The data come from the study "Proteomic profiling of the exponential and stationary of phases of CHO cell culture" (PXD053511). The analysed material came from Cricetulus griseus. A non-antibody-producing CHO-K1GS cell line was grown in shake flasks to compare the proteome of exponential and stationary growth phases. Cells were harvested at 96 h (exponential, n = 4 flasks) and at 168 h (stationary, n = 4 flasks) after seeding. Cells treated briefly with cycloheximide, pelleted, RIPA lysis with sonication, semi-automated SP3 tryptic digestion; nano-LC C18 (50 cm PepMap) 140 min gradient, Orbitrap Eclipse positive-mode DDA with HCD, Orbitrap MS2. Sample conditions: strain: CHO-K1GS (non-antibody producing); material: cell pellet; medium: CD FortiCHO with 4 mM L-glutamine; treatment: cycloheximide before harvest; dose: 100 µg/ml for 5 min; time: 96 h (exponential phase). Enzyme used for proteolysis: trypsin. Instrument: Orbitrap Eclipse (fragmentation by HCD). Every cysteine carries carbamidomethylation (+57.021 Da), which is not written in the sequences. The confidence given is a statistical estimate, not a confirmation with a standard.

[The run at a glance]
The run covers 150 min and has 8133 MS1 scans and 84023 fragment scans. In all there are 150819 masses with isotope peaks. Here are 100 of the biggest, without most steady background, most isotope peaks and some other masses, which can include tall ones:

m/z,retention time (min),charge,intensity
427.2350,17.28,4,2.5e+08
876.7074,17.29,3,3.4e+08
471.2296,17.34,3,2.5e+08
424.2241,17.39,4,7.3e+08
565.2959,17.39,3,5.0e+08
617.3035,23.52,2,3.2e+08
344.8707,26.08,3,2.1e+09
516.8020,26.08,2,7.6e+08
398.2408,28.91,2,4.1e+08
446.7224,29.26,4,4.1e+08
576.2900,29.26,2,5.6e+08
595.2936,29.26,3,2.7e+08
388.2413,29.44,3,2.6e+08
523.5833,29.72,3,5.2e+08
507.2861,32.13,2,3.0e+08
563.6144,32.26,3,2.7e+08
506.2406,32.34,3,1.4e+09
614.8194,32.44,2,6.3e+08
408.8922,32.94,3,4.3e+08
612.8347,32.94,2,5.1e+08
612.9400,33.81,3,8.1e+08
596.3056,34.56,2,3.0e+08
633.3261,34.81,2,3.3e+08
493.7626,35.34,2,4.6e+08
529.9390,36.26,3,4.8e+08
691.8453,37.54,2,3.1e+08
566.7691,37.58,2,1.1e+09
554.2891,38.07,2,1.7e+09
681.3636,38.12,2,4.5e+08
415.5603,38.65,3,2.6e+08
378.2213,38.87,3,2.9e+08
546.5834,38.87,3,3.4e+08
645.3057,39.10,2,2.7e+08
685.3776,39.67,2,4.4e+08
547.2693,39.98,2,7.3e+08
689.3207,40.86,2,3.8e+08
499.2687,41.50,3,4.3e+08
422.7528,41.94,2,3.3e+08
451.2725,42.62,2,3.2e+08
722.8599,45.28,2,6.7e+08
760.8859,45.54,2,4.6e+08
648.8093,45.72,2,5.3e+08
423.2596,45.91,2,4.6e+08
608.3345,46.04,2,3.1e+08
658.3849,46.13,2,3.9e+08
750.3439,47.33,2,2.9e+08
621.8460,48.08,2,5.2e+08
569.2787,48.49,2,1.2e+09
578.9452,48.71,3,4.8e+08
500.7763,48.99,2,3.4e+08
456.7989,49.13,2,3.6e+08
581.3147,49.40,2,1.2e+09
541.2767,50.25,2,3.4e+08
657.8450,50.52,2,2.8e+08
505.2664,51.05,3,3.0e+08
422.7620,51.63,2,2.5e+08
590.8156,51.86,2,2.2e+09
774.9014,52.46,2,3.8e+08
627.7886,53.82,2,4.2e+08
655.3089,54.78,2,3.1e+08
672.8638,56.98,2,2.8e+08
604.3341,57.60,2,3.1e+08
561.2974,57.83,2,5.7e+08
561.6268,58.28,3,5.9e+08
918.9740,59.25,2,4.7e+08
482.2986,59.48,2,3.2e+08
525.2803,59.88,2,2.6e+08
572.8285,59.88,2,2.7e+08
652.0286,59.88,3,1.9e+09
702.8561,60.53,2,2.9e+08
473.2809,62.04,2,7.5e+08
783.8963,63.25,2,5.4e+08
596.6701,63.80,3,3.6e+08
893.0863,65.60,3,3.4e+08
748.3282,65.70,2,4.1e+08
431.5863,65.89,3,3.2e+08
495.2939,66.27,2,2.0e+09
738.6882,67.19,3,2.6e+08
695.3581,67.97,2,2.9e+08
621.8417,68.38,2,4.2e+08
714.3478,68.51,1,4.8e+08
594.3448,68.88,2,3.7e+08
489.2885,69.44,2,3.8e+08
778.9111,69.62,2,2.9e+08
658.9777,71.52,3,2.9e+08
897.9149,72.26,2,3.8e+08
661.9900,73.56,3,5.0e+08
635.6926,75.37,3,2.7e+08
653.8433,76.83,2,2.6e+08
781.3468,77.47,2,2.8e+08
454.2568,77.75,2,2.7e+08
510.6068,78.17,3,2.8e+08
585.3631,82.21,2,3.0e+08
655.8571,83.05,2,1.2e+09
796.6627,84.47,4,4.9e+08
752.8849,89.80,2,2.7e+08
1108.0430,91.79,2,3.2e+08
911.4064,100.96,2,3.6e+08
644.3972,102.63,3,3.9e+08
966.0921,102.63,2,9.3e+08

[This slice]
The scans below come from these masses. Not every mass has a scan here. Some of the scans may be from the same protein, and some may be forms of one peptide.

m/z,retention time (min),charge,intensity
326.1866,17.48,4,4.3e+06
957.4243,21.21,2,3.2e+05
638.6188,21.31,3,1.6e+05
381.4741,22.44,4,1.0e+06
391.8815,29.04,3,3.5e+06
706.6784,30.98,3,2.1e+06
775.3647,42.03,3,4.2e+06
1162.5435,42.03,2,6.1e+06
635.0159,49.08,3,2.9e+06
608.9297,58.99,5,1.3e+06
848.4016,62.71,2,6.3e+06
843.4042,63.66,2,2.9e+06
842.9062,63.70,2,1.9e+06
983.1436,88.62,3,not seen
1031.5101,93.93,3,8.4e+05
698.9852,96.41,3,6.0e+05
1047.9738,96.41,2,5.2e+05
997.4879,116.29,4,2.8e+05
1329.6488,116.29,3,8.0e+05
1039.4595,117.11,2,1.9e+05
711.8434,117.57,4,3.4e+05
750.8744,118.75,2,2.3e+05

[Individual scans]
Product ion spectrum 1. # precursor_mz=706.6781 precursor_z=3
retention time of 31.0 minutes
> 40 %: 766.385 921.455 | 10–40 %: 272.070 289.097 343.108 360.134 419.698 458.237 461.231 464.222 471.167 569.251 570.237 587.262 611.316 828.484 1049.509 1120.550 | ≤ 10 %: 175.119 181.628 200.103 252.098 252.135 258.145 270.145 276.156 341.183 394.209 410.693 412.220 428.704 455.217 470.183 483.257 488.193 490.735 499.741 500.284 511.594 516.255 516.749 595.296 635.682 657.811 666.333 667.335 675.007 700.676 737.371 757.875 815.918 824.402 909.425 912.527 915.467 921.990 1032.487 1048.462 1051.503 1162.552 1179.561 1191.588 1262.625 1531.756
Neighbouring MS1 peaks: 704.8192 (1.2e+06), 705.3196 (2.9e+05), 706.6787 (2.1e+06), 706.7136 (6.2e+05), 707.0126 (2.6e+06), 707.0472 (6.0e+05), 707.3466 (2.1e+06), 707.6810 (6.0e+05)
Suggested sequence: QCAQVPTAAAAQPSAAHGPER (confident, 99%)
Source protein: BAG family molecular chaperone regulator 3 (Bag3, G3ICC2)
Annotated peaks: 175.12 (y1), 200.10 (int. AQ), 252.14 (int. PTA-H2O), 270.15 (int. PTA), 272.07 (b2-NH3), 289.10 (b2), 341.18 (int. PTAA), 343.11 (b3-NH3), 360.13 (b3), 412.22 (int. PTAAA), 458.24 (y4), 461.23 (y9 2+), 464.22 (int. PSAAH), 470.18 (b4-H2O), 471.17 (b4-NH3), 483.26 (int. PTAAAA), 488.19 (b4), 516.26 (y10-H2O 2+), 516.75 (y10-NH3 2+), 569.25 (b5-H2O), 570.24 (b5-NH3), 587.26 (b5), 595.30 (y5), 666.33 (y6), 667.34 (y14 2+), 700.68 (precursor-H2O 3+), 737.37 (y7), 757.88 (y16-NH3 2+), 766.39 (y16 2+), 815.92 (y17 2+), 824.40 (y8), 909.43 (b9-H2O), 915.47 (y19 2+), 921.46 (y9), 1032.49 (y10-NH3), 1049.51 (y10), 1051.50 (b11-H2O), 1120.55 (y11), 1179.56 (b12-H2O), 1191.59 (y12), 1262.63 (y13), 1531.76 (y16)

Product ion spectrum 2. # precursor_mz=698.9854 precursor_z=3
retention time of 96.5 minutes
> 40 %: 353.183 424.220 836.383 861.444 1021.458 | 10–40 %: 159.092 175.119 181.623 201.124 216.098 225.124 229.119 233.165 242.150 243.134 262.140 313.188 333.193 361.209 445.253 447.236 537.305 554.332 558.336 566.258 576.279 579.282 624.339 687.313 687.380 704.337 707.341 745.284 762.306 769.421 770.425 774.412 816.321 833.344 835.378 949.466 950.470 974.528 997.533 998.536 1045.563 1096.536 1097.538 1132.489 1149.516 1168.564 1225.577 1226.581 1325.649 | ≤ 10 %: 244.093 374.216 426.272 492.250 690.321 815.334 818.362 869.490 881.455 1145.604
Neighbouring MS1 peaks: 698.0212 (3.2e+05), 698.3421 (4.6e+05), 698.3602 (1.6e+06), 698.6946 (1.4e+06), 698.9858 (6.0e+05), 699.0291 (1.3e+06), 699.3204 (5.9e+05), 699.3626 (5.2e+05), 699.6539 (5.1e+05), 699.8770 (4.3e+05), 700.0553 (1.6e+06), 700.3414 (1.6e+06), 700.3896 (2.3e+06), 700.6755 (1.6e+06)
Suggested sequence: QFNENEAIQWMQENWK (confident, 99%)
Source protein: Elongation of very long chain fatty acids protein 6 (LOC100763438, A0A061IQX5)
Annotated peaks: 159.09 (imm(W)), 333.19 (y2), 447.24 (y3), 566.26 (y8-H2O 2+), 576.28 (y4), 687.31 (y5-NH3), 704.34 (y5), 745.28 (b6-NH3), 762.31 (b6), 815.33 (b7-H2O), 816.32 (b7-NH3), 833.34 (b7), 835.38 (y6), 1021.46 (y7), 1132.49 (y8-NH3), 1149.52 (y8)
Probably co-isolated: LQALQSQVEFLEQSMVDK [z=3] - 242.15 (b2), 262.14 (y2), 313.19 (b3), 361.21 (y3), 426.27 (b4), 492.25 (y4), 554.33 (b5), 579.28 (y5), 707.34 (y6), 769.42 (b7), 836.38 (y7), 949.47 (y8), 997.53 (b9), 1096.54 (y9), 1225.58 (y10)

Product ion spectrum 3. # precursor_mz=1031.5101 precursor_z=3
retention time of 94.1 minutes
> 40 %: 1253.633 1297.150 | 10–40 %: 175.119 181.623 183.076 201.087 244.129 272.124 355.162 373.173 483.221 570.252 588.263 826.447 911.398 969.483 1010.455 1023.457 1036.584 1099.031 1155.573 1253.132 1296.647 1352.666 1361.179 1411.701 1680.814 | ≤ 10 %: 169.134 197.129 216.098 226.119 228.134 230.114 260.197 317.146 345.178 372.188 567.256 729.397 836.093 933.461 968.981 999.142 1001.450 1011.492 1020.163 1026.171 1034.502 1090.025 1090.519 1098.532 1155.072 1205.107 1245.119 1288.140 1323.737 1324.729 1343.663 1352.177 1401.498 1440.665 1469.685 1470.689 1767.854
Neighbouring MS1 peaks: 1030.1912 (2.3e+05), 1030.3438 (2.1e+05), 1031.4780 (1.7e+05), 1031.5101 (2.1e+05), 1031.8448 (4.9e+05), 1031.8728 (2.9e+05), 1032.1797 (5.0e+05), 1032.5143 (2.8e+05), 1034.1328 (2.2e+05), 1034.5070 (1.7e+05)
Suggested sequence: (+42.01)-SAATQSPVIQMASGNGAGDRDPLPPGWEIK (confident, 99%)
Source protein: BAG family molecular chaperone regulator 3 (Bag3, G3ICC2)
Annotated peaks: 169.13 (int. PV-CO), 183.08 (b2-H2O), 197.13 (int. PV), 201.09 (b2), 216.10 (int. QS), 230.11 (int. TQ), 244.13 (a3), 260.20 (y2), 272.12 (b3), 317.15 (int. TQS), 345.18 (a4), 355.16 (b4-H2O), 372.19 (int. AATQ), 373.17 (b4), 483.22 (b5-H2O), 567.26 (int. PPGWE), 570.25 (b6-H2O), 588.26 (b6), 729.40 (y6), 826.45 (y7), 933.46 (y18 2+), 968.98 (y19 2+), 969.48 (y19 2+ isotope), 1034.50 (y20 2+), 1036.58 (y9), 1090.03 (y21-NH3 2+), 1090.52 (y21-NH3 2+ isotope), 1098.53 (y21 2+), 1099.03 (y21 2+ isotope), 1155.07 (y22 2+), 1155.57 (y22 2+ isotope), 1253.13 (y24 2+), 1288.14 (y25-NH3 2+), 1296.65 (y25 2+), 1352.18 (y26-NH3 2+)

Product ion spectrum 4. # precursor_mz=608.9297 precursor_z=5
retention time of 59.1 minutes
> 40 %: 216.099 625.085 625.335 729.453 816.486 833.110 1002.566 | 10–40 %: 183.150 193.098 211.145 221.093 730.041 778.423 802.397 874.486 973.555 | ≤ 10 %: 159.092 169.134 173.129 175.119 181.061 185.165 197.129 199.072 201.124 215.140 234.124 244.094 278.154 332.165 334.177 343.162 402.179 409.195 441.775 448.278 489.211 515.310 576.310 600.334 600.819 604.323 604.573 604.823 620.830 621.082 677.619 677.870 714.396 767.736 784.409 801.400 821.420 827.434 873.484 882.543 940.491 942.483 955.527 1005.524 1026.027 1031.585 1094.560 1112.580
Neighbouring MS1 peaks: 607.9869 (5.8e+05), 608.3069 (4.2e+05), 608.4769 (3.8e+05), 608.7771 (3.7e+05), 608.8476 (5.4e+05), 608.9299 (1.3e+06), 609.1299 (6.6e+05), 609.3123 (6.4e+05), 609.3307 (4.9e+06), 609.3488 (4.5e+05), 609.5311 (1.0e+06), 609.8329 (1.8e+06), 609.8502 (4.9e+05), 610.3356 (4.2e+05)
Suggested sequence: GYIPIPVIHEQNITRPAAQPSFHQAQK (probable, 90%)
Source protein: BAG family molecular chaperone regulator 3 (Bag3, G3ICC2)
Annotated peaks: 193.10 (a2), 221.09 (b2), 334.18 (b3), 730.04 (y19 3+), 767.74 (y20 3+), 833.11 (y22 3+), 942.48 (y8), 1026.03 (y18 2+), 1094.56 (y19 2+)
Probably co-isolated: SQWSPALTISK [z=2] - 216.10 (b2), 402.18 (b3), 448.28 (y4), 489.21 (b4), 729.45 (y7), 816.49 (y8), 1002.57 (y9)

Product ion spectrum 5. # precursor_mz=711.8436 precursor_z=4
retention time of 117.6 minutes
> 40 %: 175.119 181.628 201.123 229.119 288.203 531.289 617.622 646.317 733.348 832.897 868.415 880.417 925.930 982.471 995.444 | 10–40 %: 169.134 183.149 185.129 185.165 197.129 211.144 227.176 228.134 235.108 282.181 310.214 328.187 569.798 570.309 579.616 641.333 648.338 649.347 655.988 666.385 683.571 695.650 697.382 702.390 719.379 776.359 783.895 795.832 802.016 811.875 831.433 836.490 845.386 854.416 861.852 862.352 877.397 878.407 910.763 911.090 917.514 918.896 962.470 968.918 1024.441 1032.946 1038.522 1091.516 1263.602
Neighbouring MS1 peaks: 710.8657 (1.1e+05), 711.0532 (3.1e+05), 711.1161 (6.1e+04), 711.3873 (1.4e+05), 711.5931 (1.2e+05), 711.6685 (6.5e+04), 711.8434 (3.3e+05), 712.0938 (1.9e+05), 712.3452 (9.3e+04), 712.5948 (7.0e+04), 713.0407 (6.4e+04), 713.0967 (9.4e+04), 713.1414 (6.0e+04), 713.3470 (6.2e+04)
Suggested sequence: unassigned

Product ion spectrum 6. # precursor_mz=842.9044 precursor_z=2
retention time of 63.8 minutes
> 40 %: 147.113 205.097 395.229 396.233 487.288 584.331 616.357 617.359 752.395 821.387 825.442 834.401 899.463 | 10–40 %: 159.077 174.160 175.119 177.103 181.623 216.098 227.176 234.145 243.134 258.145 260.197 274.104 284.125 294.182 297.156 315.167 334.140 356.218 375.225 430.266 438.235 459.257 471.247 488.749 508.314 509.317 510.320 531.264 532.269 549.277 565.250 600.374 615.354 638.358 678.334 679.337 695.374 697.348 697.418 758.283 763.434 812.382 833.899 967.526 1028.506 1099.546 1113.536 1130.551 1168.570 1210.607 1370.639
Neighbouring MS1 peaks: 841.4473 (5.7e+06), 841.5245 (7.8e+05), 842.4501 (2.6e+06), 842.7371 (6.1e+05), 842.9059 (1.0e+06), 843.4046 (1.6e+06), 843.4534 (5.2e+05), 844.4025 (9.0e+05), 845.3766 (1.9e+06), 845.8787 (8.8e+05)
Suggested sequence: QSVCDQGFYIGPVSK (confident, 99%)
Source protein: Elongation of very long chain fatty acids protein 6 (LOC100763438, A0A061IQX5)
Annotated peaks: 147.11 (y1), 216.10 (b2), 234.15 (y2), 297.16 (b3-H2O), 315.17 (b3), 430.27 (y4), 487.29 (y5), 600.37 (y6), 758.28 (b7-NH3), 763.43 (y7), 833.90 (precursor-H2O 2+), 967.53 (y9), 1210.61 (y11), 1370.64 (y12)

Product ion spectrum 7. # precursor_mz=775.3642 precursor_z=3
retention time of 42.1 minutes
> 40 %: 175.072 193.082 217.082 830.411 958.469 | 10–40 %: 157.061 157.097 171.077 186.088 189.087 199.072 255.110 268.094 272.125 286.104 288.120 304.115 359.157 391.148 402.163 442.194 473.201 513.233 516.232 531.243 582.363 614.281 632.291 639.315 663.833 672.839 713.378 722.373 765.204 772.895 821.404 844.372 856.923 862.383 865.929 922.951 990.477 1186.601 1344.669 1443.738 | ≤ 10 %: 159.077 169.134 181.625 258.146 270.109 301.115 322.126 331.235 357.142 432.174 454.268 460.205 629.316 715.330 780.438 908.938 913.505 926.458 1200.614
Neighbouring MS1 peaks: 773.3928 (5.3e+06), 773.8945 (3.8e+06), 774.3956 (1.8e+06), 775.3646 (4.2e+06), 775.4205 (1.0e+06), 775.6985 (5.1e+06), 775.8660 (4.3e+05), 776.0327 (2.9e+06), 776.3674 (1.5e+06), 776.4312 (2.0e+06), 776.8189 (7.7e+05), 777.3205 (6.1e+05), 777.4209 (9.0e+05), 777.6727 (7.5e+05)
Suggested sequence: VGDSTATTEKPVSAVTDANASESS (confident, 99%)
Source protein: Golgi reassembly stacking protein 2 (Gorasp2, A0A8C2M449)
Annotated peaks: 157.10 (b2), 159.08 (int. SA), 171.08 (int. ST-H2O), 175.07 (y2-H2O), 186.09 (int. AN), 189.09 (int. ST), 193.08 (y2), 199.07 (int. TD-H2O), 217.08 (int. TD), 258.15 (int. EK), 270.11 (int. TDA-H2O), 272.13 (b3), 288.12 (int. TDA), 301.12 (int. DAN), 304.12 (y3-H2O), 322.13 (y3), 359.16 (b4), 391.15 (y4-H2O), 402.16 (int. TDAN), 442.19 (b5-H2O), 454.27 (int. EKPV), 460.21 (b5), 513.23 (b6-H2O), 531.24 (b6), 614.28 (b7-H2O), 632.29 (b7), 663.83 (b14-H2O 2+), 672.84 (b14 2+), 715.33 (b8-H2O), 722.37 (b15 2+), 772.90 (b16 2+), 821.40 (b17-H2O 2+), 830.41 (b17 2+), 844.37 (b9-H2O), 856.92 (b18-H2O 2+), 862.38 (b9), 865.93 (b18 2+), 922.95 (b19 2+), 958.47 (b20 2+), 990.48 (b10), 1186.60 (b12), 1344.67 (b14), 1443.74 (b15)

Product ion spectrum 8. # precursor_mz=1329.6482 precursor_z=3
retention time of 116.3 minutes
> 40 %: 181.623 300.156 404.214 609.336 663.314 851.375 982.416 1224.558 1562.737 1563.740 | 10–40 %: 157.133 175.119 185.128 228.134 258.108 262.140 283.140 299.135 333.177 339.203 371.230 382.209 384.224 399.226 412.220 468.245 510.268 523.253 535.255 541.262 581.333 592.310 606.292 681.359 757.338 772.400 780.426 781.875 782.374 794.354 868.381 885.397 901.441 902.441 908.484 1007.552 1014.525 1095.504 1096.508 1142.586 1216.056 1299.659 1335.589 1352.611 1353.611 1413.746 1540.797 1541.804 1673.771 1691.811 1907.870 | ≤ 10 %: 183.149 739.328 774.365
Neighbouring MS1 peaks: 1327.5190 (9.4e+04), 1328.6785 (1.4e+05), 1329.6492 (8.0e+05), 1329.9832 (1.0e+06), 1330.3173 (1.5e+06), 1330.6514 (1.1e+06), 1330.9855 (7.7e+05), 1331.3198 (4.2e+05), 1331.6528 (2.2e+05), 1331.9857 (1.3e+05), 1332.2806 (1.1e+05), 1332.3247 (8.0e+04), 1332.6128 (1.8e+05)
Suggested sequence: AIDVPGQVQVYELQPSNLESEQPLQEIMGMGAMAADK (confident, 99%)
Source protein: BAG family molecular chaperone regulator 3 (Bag3, G3ICC2)
Annotated peaks: 157.13 (a2), 185.13 (b2), 228.13 (int. QV), 258.11 (int. EQ), 262.14 (y2), 283.14 (int. PGQ), 299.14 (int. PSN), 300.16 (b3), 333.18 (y3), 339.20 (int. LQP), 371.23 (a4), 382.21 (int. VPGQ), 399.23 (b4), 404.21 (y4), 412.22 (int. PSNL), 468.25 (int. ELQP), 510.27 (int. PGQVQ), 535.26 (y5), 541.26 (int. PSNLE), 581.33 (int. PLQEI), 606.29 (y6), 609.34 (int. PGQVQV), 663.31 (y7), 681.36 (b7), 780.43 (b8), 781.88 (y15 2+), 782.37 (y15 2+ isotope), 794.35 (y8), 851.38 (y9), 908.48 (b9), 982.42 (y10), 1007.55 (b10), 1095.50 (y11), 1096.51 (y11 isotope), 1299.66 (b12), 1352.61 (y13), 1353.61 (y13 isotope), 1540.80 (b14), 1541.80 (b14 isotope), 1562.74 (y15), 1563.74 (y15 isotope), 1673.77 (y16-NH3)

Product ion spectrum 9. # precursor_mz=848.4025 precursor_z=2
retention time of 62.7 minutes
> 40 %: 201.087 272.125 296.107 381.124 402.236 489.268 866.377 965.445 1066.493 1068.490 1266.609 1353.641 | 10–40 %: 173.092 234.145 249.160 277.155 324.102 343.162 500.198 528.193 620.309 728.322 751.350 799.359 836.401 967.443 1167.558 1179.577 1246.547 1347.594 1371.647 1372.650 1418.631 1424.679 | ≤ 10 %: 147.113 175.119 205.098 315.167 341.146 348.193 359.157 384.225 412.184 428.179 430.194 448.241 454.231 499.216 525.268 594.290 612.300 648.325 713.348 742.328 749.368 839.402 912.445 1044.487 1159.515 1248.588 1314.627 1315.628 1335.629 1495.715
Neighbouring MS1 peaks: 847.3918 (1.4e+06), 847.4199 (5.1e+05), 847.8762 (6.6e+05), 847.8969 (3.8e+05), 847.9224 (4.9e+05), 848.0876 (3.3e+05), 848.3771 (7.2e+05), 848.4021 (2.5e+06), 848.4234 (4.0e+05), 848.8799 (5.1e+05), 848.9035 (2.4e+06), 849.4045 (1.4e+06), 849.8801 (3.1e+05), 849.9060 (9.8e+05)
Suggested sequence: AEAASSLTVDMMSPASK (confident, 99%)
Source protein: Golgi reassembly stacking protein 2 (Gorasp2, A0A8C2M449)
Annotated peaks: 147.11 (y1), 173.09 (a2), 201.09 (b2), 234.15 (y2), 272.13 (b3), 315.17 (a4), 343.16 (b4), 359.16 (int. EAAS), 384.23 (y4-H2O), 402.24 (y4), 412.18 (b5-H2O), 430.19 (b5), 489.27 (y5), 499.22 (b6-H2O), 612.30 (b7-H2O), 620.31 (y6), 713.35 (b8-H2O), 751.35 (y7), 839.40 (precursor-H2O 2+), 866.38 (y8), 965.45 (y9), 1066.49 (y10), 1179.58 (y11), 1248.59 (y12-H2O), 1266.61 (y12), 1335.63 (y13-H2O), 1353.64 (y13), 1424.68 (y14), 1495.72 (y15)
Probably co-isolated: CYGFVTMSTAEEATK [z=2] - 324.10 (b2), 381.12 (b3), 448.24 (y4), 528.19 (b4), 648.33 (y6), 749.37 (y7), 836.40 (y8), 967.44 (y9), 1068.49 (y10), 1167.56 (y11), 1314.63 (y12), 1371.65 (y13)

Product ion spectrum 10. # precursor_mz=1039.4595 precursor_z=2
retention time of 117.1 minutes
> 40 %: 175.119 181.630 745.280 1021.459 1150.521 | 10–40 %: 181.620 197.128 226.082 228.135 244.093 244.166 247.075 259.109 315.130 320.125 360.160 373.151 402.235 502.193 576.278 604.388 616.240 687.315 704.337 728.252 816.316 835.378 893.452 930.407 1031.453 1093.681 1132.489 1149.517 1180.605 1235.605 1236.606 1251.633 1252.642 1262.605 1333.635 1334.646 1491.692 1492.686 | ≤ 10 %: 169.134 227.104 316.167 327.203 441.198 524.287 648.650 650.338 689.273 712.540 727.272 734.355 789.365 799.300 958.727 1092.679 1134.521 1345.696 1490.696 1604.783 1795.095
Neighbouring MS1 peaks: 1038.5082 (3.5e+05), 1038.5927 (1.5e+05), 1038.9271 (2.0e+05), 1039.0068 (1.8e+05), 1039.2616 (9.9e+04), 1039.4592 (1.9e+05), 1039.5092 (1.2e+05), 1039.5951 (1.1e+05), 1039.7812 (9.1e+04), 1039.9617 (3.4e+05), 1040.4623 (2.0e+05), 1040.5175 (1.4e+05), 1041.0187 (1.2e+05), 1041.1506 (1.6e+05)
Compared with scan 2, the neutral mass is about 17.03 Da lighter. Recurring here: that scan's y4, y5, y6, y7 and y8. Shifted by that mass: that scan's b6 to 745.28, b7 to 816.32.
Suggested sequence: (-17.03)-QFNENEAIQWMQENWK (confident, 99%)
Source protein: Elongation of very long chain fatty acids protein 6 (LOC100763438, A0A061IQX5)
Annotated peaks: 226.08 (int. NE-H2O), 244.09 (int. NE), 259.11 (b2), 315.13 (int. NEA), 316.17 (y2-NH3), 373.15 (b3), 502.19 (b4), 576.28 (y4), 616.24 (b5), 687.32 (y5-NH3), 704.34 (y5), 727.27 (b6-H2O), 728.25 (b6-NH3), 745.28 (b6), 816.32 (b7), 835.38 (y6), 1021.46 (y7), 1132.49 (y8-NH3), 1149.52 (y8), 1150.52 (y8 isotope), 1262.61 (y9), 1333.64 (y10)

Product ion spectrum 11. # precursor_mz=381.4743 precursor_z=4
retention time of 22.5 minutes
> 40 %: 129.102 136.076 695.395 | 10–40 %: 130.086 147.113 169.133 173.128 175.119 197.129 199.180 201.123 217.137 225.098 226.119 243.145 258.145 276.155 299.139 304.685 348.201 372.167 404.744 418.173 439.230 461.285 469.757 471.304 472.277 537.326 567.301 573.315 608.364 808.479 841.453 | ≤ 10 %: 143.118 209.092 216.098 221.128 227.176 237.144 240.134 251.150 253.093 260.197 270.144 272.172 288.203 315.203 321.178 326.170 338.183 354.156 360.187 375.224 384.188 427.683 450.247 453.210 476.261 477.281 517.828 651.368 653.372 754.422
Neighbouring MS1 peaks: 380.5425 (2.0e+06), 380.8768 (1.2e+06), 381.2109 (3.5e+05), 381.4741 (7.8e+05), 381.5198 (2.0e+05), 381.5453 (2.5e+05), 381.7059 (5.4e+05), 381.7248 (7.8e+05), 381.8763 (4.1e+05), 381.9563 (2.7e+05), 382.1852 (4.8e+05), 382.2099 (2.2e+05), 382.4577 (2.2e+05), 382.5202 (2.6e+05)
Suggested sequence: VTNSSIIISHRPAK (confident, 99%)
Source protein: F-box protein 6 (A0A3L7IA03)
Annotated peaks: 129.10 (y1-H2O), 130.09 (y1-NH3), 147.11 (y1), 173.13 (a2), 201.12 (b2), 304.69 (y5 2+), 315.20 (y3), 338.18 (int. ISH), 348.20 (y6 2+), 384.19 (b4-H2O), 404.74 (y7 2+), 461.29 (y8 2+), 471.30 (y4), 517.83 (y9 2+), 608.36 (y5), 653.37 (b12 2+), 695.40 (y6), 808.48 (y7)

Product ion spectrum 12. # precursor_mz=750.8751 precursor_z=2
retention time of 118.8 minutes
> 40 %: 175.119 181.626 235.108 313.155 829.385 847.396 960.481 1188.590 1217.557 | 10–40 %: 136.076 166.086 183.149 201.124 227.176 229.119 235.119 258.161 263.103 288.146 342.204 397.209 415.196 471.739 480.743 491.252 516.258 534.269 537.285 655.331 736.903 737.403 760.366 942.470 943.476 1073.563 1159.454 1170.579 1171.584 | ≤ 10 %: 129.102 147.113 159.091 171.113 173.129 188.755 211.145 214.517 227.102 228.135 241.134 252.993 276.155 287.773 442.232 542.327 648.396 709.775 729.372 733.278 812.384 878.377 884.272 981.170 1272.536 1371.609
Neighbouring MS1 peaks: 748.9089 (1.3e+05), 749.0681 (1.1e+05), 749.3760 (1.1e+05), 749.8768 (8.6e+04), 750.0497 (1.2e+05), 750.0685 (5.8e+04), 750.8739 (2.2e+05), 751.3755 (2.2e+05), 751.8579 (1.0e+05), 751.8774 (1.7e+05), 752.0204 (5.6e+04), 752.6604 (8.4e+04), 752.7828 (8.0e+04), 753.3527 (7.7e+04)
Suggested sequence: HPALDPESLLDFF (confident, 99%)
Source protein: F-box protein 6 (A0A3L7IA03)
Annotated peaks: 166.09 (y1), 173.13 (int. SL-CO), 201.12 (int. SL), 227.10 (int. PE), 227.18 (int. LL), 229.12 (int. LD), 235.11 (int. DF-CO), 235.12 (b2), 263.10 (int. DF), 288.15 (b3-H2O), 313.16 (y2), 342.20 (int. LLD), 397.21 (int. PALD), 415.20 (b8-H2O 2+), 471.74 (b9-H2O 2+), 480.74 (b9 2+), 516.26 (b5-H2O), 534.27 (b5), 537.29 (b10 2+), 655.33 (int. PESLLD), 760.37 (b7), 829.39 (b8-H2O), 847.40 (b8), 942.47 (b9-H2O), 943.48 (b9-H2O isotope), 960.48 (b9), 1073.56 (b10), 1170.58 (b11-H2O), 1171.58 (b11-H2O isotope), 1188.59 (b11)

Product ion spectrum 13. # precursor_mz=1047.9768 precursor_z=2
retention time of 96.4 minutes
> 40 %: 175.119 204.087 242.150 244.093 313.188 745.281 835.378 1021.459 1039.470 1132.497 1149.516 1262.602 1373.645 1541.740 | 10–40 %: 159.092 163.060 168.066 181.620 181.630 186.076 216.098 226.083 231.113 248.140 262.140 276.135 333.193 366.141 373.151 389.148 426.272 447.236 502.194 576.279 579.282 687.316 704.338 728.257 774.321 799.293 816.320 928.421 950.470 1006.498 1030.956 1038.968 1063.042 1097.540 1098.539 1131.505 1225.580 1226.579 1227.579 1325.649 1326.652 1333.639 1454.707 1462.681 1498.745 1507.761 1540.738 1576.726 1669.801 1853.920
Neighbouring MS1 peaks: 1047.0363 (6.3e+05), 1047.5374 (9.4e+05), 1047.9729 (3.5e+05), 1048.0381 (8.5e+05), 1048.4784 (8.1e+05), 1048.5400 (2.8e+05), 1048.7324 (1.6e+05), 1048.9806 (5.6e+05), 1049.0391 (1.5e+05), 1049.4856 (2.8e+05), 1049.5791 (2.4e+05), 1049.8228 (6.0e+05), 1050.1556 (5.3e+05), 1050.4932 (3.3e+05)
Same neutral mass as scan 2, at another charge and at about the same time. Shared peaks include scan 2's y2, y3, y4, y5, y6, y7 and y8.
Suggested sequence: QFNENEAIQWMQENWK (confident, 99%)
Source protein: Elongation of very long chain fatty acids protein 6 (LOC100763438, A0A061IQX5)
Annotated peaks: 159.09 (imm(W)), 216.10 (int. NE-CO), 226.08 (int. NE-H2O), 244.09 (int. NE), 248.14 (a2), 276.14 (b2), 333.19 (y2), 373.15 (b3-NH3), 389.15 (int. MQE), 447.24 (y3), 502.19 (b4-NH3), 576.28 (y4), 687.32 (y5-NH3), 704.34 (y5), 745.28 (b6-NH3), 816.32 (b7-NH3), 835.38 (y6), 928.42 (b8-H2O), 1021.46 (y7), 1038.97 (precursor-H2O 2+), 1039.47 (precursor-H2O 2+ isotope), 1131.51 (y8-H2O), 1132.50 (y8-NH3), 1149.52 (y8), 1262.60 (y9), 1333.64 (y10), 1462.68 (y11), 1576.73 (y12)
Probably co-isolated: LQALQSQVEFLEQSMVDK [z=2] - 242.15 (b2), 262.14 (y2), 313.19 (b3), 426.27 (b4), 579.28 (y5), 1225.58 (y10)

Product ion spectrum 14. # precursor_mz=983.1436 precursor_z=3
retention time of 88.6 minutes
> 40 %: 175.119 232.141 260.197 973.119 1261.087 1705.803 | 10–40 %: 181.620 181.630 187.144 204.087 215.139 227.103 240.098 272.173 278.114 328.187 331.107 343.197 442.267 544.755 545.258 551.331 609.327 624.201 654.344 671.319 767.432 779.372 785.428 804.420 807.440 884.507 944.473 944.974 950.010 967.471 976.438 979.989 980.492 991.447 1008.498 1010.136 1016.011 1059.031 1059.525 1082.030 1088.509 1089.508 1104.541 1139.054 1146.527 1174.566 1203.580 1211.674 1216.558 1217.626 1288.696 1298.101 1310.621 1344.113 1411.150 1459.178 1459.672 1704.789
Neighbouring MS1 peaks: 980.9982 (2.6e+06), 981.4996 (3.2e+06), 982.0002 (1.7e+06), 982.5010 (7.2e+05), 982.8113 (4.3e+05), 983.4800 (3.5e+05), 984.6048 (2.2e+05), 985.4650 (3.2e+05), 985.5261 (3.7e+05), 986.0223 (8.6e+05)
Suggested sequence: VDLVDEN(+0.98)FTELRGEIAGPPDTPYEGGR (unlikely, 25%)
Source protein: Ubiquitin-conjugating enzyme E2 K (Ube2k, G3IBF7), if the peptide is right
Annotated peaks: 175.12 (y1), 232.14 (y2), 328.19 (b3), 544.76 (y10 2+), 545.26 (y10 2+ isotope), 671.32 (b6), 779.37 (y7), 991.45 (y9), 1088.51 (y10), 1089.51 (y10 isotope), 1139.05 (y21 2+), 1203.58 (y22 2+), 1216.56 (y12), 1261.09 (y23 2+), 1310.62 (y24 2+)

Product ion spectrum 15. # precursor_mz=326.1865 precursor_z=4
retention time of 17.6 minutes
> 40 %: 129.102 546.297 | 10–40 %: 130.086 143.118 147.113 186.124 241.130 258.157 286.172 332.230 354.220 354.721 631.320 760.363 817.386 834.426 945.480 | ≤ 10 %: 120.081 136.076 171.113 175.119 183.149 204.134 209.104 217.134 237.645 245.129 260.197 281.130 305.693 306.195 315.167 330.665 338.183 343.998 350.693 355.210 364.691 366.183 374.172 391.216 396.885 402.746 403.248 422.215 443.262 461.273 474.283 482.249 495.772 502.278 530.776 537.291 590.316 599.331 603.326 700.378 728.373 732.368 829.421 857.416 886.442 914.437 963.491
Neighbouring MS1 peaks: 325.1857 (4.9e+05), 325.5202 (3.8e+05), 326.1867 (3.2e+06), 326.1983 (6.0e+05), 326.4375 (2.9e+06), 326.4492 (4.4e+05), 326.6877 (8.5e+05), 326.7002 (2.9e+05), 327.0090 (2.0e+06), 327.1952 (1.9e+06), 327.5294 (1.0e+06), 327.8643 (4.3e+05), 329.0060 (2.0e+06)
Suggested sequence: IPTRPFEEGKK (confident, 99%)
Source protein: Golgi reassembly stacking protein 2 (Gorasp2, A0A8C2M449)
Annotated peaks: 120.08 (imm(F)), 129.10 (y1-H2O), 130.09 (y1-NH3), 147.11 (y1), 183.15 (a2), 315.17 (int. EGK), 332.23 (y3), 355.21 (int. PTR), 374.17 (int. PFE), 396.89 (y10 3+), 443.26 (y4-H2O), 461.27 (y4), 495.77 (y8 2+), 502.28 (int. TRPF), 537.29 (y9-H2O 2+), 546.30 (y9 2+), 590.32 (y5), 599.33 (int. PTRPF), 728.37 (int. PTRPFE)

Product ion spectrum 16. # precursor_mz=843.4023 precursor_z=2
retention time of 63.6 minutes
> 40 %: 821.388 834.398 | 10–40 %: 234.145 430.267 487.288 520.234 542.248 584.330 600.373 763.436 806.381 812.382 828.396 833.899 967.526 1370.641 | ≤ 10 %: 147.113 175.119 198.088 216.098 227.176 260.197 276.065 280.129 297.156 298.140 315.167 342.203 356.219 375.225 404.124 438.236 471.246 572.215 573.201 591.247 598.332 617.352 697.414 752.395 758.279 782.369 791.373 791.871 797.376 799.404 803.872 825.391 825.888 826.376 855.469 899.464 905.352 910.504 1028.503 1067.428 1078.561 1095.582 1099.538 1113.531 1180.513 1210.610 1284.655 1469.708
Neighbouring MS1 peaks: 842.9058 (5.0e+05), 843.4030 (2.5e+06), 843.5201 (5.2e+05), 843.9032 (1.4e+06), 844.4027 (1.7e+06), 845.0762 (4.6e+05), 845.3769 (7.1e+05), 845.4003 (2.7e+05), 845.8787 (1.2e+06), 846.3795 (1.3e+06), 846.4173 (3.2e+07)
Suggested sequence: QSVCDQGFYIGPVSK isolated at M+1 (probable, 90%)
Source protein: Elongation of very long chain fatty acids protein 6 (LOC100763438, A0A061IQX5)
Annotated peaks: 147.11 (y1), 198.09 (b2-H2O), 216.10 (b2), 234.15 (y2), 276.07 (int. CD), 297.16 (b3-H2O), 298.14 (b3-NH3), 315.17 (b3), 404.12 (int. CDQ), 430.27 (y4), 487.29 (y5), 572.22 (b5-H2O), 573.20 (b5-NH3), 600.37 (y6), 758.28 (b7-NH3), 763.44 (y7), 833.90 (precursor-H2O 2+), 834.40 (precursor-NH3 2+), 905.35 (b8-NH3), 910.50 (y8), 967.53 (y9), 1067.43 (b9-H2O), 1078.56 (y10-NH3), 1095.58 (y10), 1180.51 (b10-H2O), 1210.61 (y11), 1370.64 (y12), 1469.71 (y13)

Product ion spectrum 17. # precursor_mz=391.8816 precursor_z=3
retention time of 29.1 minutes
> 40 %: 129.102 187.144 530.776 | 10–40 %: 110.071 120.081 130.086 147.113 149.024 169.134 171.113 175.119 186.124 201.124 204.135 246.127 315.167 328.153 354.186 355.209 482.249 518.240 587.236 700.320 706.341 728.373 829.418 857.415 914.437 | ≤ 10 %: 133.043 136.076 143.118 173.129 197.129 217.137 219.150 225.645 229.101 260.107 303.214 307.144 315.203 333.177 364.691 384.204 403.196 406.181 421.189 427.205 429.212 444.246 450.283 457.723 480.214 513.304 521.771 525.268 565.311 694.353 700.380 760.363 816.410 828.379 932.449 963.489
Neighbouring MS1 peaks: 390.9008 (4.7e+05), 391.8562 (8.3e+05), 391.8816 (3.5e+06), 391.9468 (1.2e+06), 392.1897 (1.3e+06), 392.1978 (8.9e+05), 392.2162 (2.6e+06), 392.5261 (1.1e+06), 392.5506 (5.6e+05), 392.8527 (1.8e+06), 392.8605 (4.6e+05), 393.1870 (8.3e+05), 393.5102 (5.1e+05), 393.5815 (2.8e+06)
Against scan 15, this peptide measures about 128.09 Da lighter. Shared peaks include that scan's y1. Shifted by that mass, divided by the ion's charge: that scan's y3 to 204.14 (y2 here), y4 to 333.18 (y3 here), y9 2+ to 482.25 (y8 2+ here), y10 3+ to 354.19 (y9 3+ here).
Suggested sequence: IPTRPFEEGK (confident, 99%)
Source protein: Golgi reassembly stacking protein 2 (Gorasp2, A0A8C2M449)
Annotated peaks: 120.08 (imm(F)), 129.10 (y1-H2O), 130.09 (y1-NH3), 147.11 (y1), 186.12 (y2-H2O), 204.14 (y2), 225.65 (b4-H2O 2+), 315.17 (y3-H2O), 333.18 (y3), 354.19 (y9 3+), 355.21 (int. PTR), 450.28 (b4-H2O), 482.25 (y8 2+), 521.77 (y9-H2O 2+), 530.78 (y9 2+), 706.34 (y6), 728.37 (int. PTRPFE), 963.49 (y8)

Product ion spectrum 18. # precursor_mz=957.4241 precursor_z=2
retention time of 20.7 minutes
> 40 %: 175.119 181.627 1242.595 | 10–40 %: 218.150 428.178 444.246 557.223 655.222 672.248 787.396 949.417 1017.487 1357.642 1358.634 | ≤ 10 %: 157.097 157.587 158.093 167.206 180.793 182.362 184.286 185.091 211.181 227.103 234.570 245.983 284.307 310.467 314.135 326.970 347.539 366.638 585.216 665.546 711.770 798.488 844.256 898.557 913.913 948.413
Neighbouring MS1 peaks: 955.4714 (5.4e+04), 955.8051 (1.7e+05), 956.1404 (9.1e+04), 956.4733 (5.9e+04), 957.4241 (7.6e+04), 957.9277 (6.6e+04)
Suggested sequence: SPENEDPQTESQQPEAK (confident, 99%)
Source protein: BAG family molecular chaperone regulator 3 (Bag3, G3ICC2)
Annotated peaks: 157.10 (a2), 185.09 (b2), 218.15 (y2), 227.10 (int. PE), 314.14 (b3), 428.18 (b4), 444.25 (y4), 557.22 (b5), 585.22 (int. PENED), 655.22 (b6-NH3), 672.25 (b6), 787.40 (y7), 913.91 (y16 2+), 948.41 (precursor-H2O 2+), 1017.49 (y9), 1242.60 (y11)

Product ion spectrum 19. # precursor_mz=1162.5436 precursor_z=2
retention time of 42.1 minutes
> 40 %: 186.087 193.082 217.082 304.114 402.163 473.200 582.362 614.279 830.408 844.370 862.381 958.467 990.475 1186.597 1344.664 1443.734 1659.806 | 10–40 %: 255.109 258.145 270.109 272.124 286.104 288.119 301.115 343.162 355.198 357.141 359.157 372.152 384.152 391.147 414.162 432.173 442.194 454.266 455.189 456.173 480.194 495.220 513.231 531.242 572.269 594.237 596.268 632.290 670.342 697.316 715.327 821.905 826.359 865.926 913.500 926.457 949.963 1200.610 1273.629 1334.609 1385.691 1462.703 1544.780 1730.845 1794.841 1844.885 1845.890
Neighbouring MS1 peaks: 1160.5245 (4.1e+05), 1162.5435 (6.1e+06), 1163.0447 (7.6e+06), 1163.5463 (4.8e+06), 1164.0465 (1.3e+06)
Same neutral mass as scan 7, at another charge and at about the same time. Shared peaks include scan 7's b10, b12, b14, b15, b17 2+, b18 2+, b20 2+ and y2.
Suggested sequence: VGDSTATTEKPVSAVTDANASESS (confident, 99%)
Source protein: Golgi reassembly stacking protein 2 (Gorasp2, A0A8C2M449)
Annotated peaks: 186.09 (int. AN), 193.08 (y2), 217.08 (int. TD), 258.15 (int. EK), 270.11 (int. TDA-H2O), 272.12 (b3), 288.12 (int. TDA), 301.12 (int. DAN), 304.11 (y3-H2O), 355.20 (int. EKP), 359.16 (b4), 372.15 (int. DANA), 391.15 (y4-H2O), 402.16 (int. TDAN), 442.19 (b5-H2O), 454.27 (int. EKPV), 480.19 (y5), 513.23 (b6-H2O), 531.24 (b6), 594.24 (y6), 614.28 (b7-H2O), 632.29 (b7), 715.33 (b8-H2O), 830.41 (b17 2+), 844.37 (b9-H2O), 862.38 (b9), 865.93 (b18 2+), 949.96 (b20-NH3 2+), 958.47 (b20 2+), 990.48 (b10), 1186.60 (b12), 1273.63 (b13), 1334.61 (y14), 1344.66 (b14), 1443.73 (b15), 1462.70 (y15), 1544.78 (b16), 1659.81 (b17), 1730.85 (b18), 1844.89 (b19), 1845.89 (b19 isotope)

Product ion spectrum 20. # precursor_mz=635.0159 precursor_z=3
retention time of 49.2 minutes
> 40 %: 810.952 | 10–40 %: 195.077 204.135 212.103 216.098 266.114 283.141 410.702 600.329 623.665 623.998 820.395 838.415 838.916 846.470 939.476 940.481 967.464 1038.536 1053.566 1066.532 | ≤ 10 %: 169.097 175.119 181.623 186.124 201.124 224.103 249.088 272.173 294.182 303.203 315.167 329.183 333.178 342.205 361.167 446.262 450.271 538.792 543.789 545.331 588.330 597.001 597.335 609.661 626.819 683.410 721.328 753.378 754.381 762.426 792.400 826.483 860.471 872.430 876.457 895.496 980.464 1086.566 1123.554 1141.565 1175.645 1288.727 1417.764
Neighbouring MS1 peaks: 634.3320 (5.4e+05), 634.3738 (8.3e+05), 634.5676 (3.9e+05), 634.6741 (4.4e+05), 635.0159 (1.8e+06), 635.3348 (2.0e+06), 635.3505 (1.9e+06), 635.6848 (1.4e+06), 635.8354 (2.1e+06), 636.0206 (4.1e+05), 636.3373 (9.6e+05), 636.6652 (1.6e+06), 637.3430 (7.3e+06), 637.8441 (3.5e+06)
Suggested sequence: NPAPARPLPEDTVVIEGK (confident, 99%)
Source protein: F-box protein 6 (A0A3L7IA03)
Annotated peaks: 186.12 (y2-H2O), 195.08 (b2-NH3), 204.14 (y2), 212.10 (b2), 266.11 (b3-NH3), 283.14 (b3), 315.17 (y3-H2O), 333.18 (y3), 342.21 (int. VIE), 446.26 (y4), 543.79 (y10 2+), 545.33 (y5), 597.00 (y17 3+), 597.34 (y17 3+ isotope), 600.33 (y11 2+), 762.43 (y14 2+), 810.95 (y15 2+), 846.47 (y16 2+), 860.47 (y8), 1086.57 (y10), 1141.57 (b11-NH3)

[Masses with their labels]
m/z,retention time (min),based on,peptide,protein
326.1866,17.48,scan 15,IPTRPFEEGKK,Gorasp2
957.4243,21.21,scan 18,SPENEDPQTESQQPEAK,Bag3
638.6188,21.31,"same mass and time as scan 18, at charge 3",SPENEDPQTESQQPEAK,Bag3
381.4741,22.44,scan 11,VTNSSIIISHRPAK,F-box protein 6 (A0A3L7IA03)
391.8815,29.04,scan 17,IPTRPFEEGK,Gorasp2
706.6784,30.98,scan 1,QCAQVPTAAAAQPSAAHGPER,Bag3
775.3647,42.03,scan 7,VGDSTATTEKPVSAVTDANASESS,Gorasp2
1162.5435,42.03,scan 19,VGDSTATTEKPVSAVTDANASESS,Gorasp2
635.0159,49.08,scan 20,NPAPARPLPEDTVVIEGK,F-box protein 6 (A0A3L7IA03)
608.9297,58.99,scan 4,GYIPIPVIHEQNITRPAAQPSFHQAQK,Bag3
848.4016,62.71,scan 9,AEAASSLTVDMMSPASK,Gorasp2
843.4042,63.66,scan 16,QSVCDQGFYIGPVSK isolated at M+1,Elongation of very long chain fatty acids protein 6 (A0A061IQX5)
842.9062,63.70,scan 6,QSVCDQGFYIGPVSK,Elongation of very long chain fatty acids protein 6 (A0A061IQX5)
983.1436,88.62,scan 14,VDLVDEN(+0.98)FTELRGEIAGPPDTPYEGGR (only a guess),"Ube2k, if the peptide is right"
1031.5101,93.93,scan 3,(+42.01)-SAATQSPVIQMASGNGAGDRDPLPPGWEIK,Bag3
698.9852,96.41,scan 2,QFNENEAIQWMQENWK,Elongation of very long chain fatty acids protein 6 (A0A061IQX5)
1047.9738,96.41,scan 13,QFNENEAIQWMQENWK,Elongation of very long chain fatty acids protein 6 (A0A061IQX5)
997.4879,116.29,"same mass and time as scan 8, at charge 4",AIDVPGQVQVYELQPSNLESEQPLQEIMGMGAMAADK,Bag3
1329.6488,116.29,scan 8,AIDVPGQVQVYELQPSNLESEQPLQEIMGMGAMAADK,Bag3
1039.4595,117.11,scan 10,(-17.03)-QFNENEAIQWMQENWK,Elongation of very long chain fatty acids protein 6 (A0A061IQX5)
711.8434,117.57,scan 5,unknown,-
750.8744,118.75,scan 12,HPALDPESLLDFF,F-box protein 6 (A0A3L7IA03)

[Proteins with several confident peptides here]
- Scans 1, 3, 4, 8 and 18: 5 peptides of BAG family molecular chaperone regulator 3 (Bag3, G3ICC2). These scans cover residues 2-31, 153-173, 206-232, 495-531 and 535-551 of its 571 residues.
- Scans 2, 6, 10, 13 and 16: 2 peptides of Elongation of very long chain fatty acids protein 6 (LOC100763438, A0A061IQX5). These scans cover residues 16-31 and 96-110 of its 267 residues.
- Scans 7, 9, 15, 17 and 19: 4 peptides of Golgi reassembly stacking protein 2 (Gorasp2, A0A8C2M449). These scans cover residues 202-212, 406-422 and 431-454 of its 454 residues.
- Scans 11, 12 and 20: 3 peptides of F-box protein 6 (A0A3L7IA03). These scans cover residues 241-285 of its 285 residues.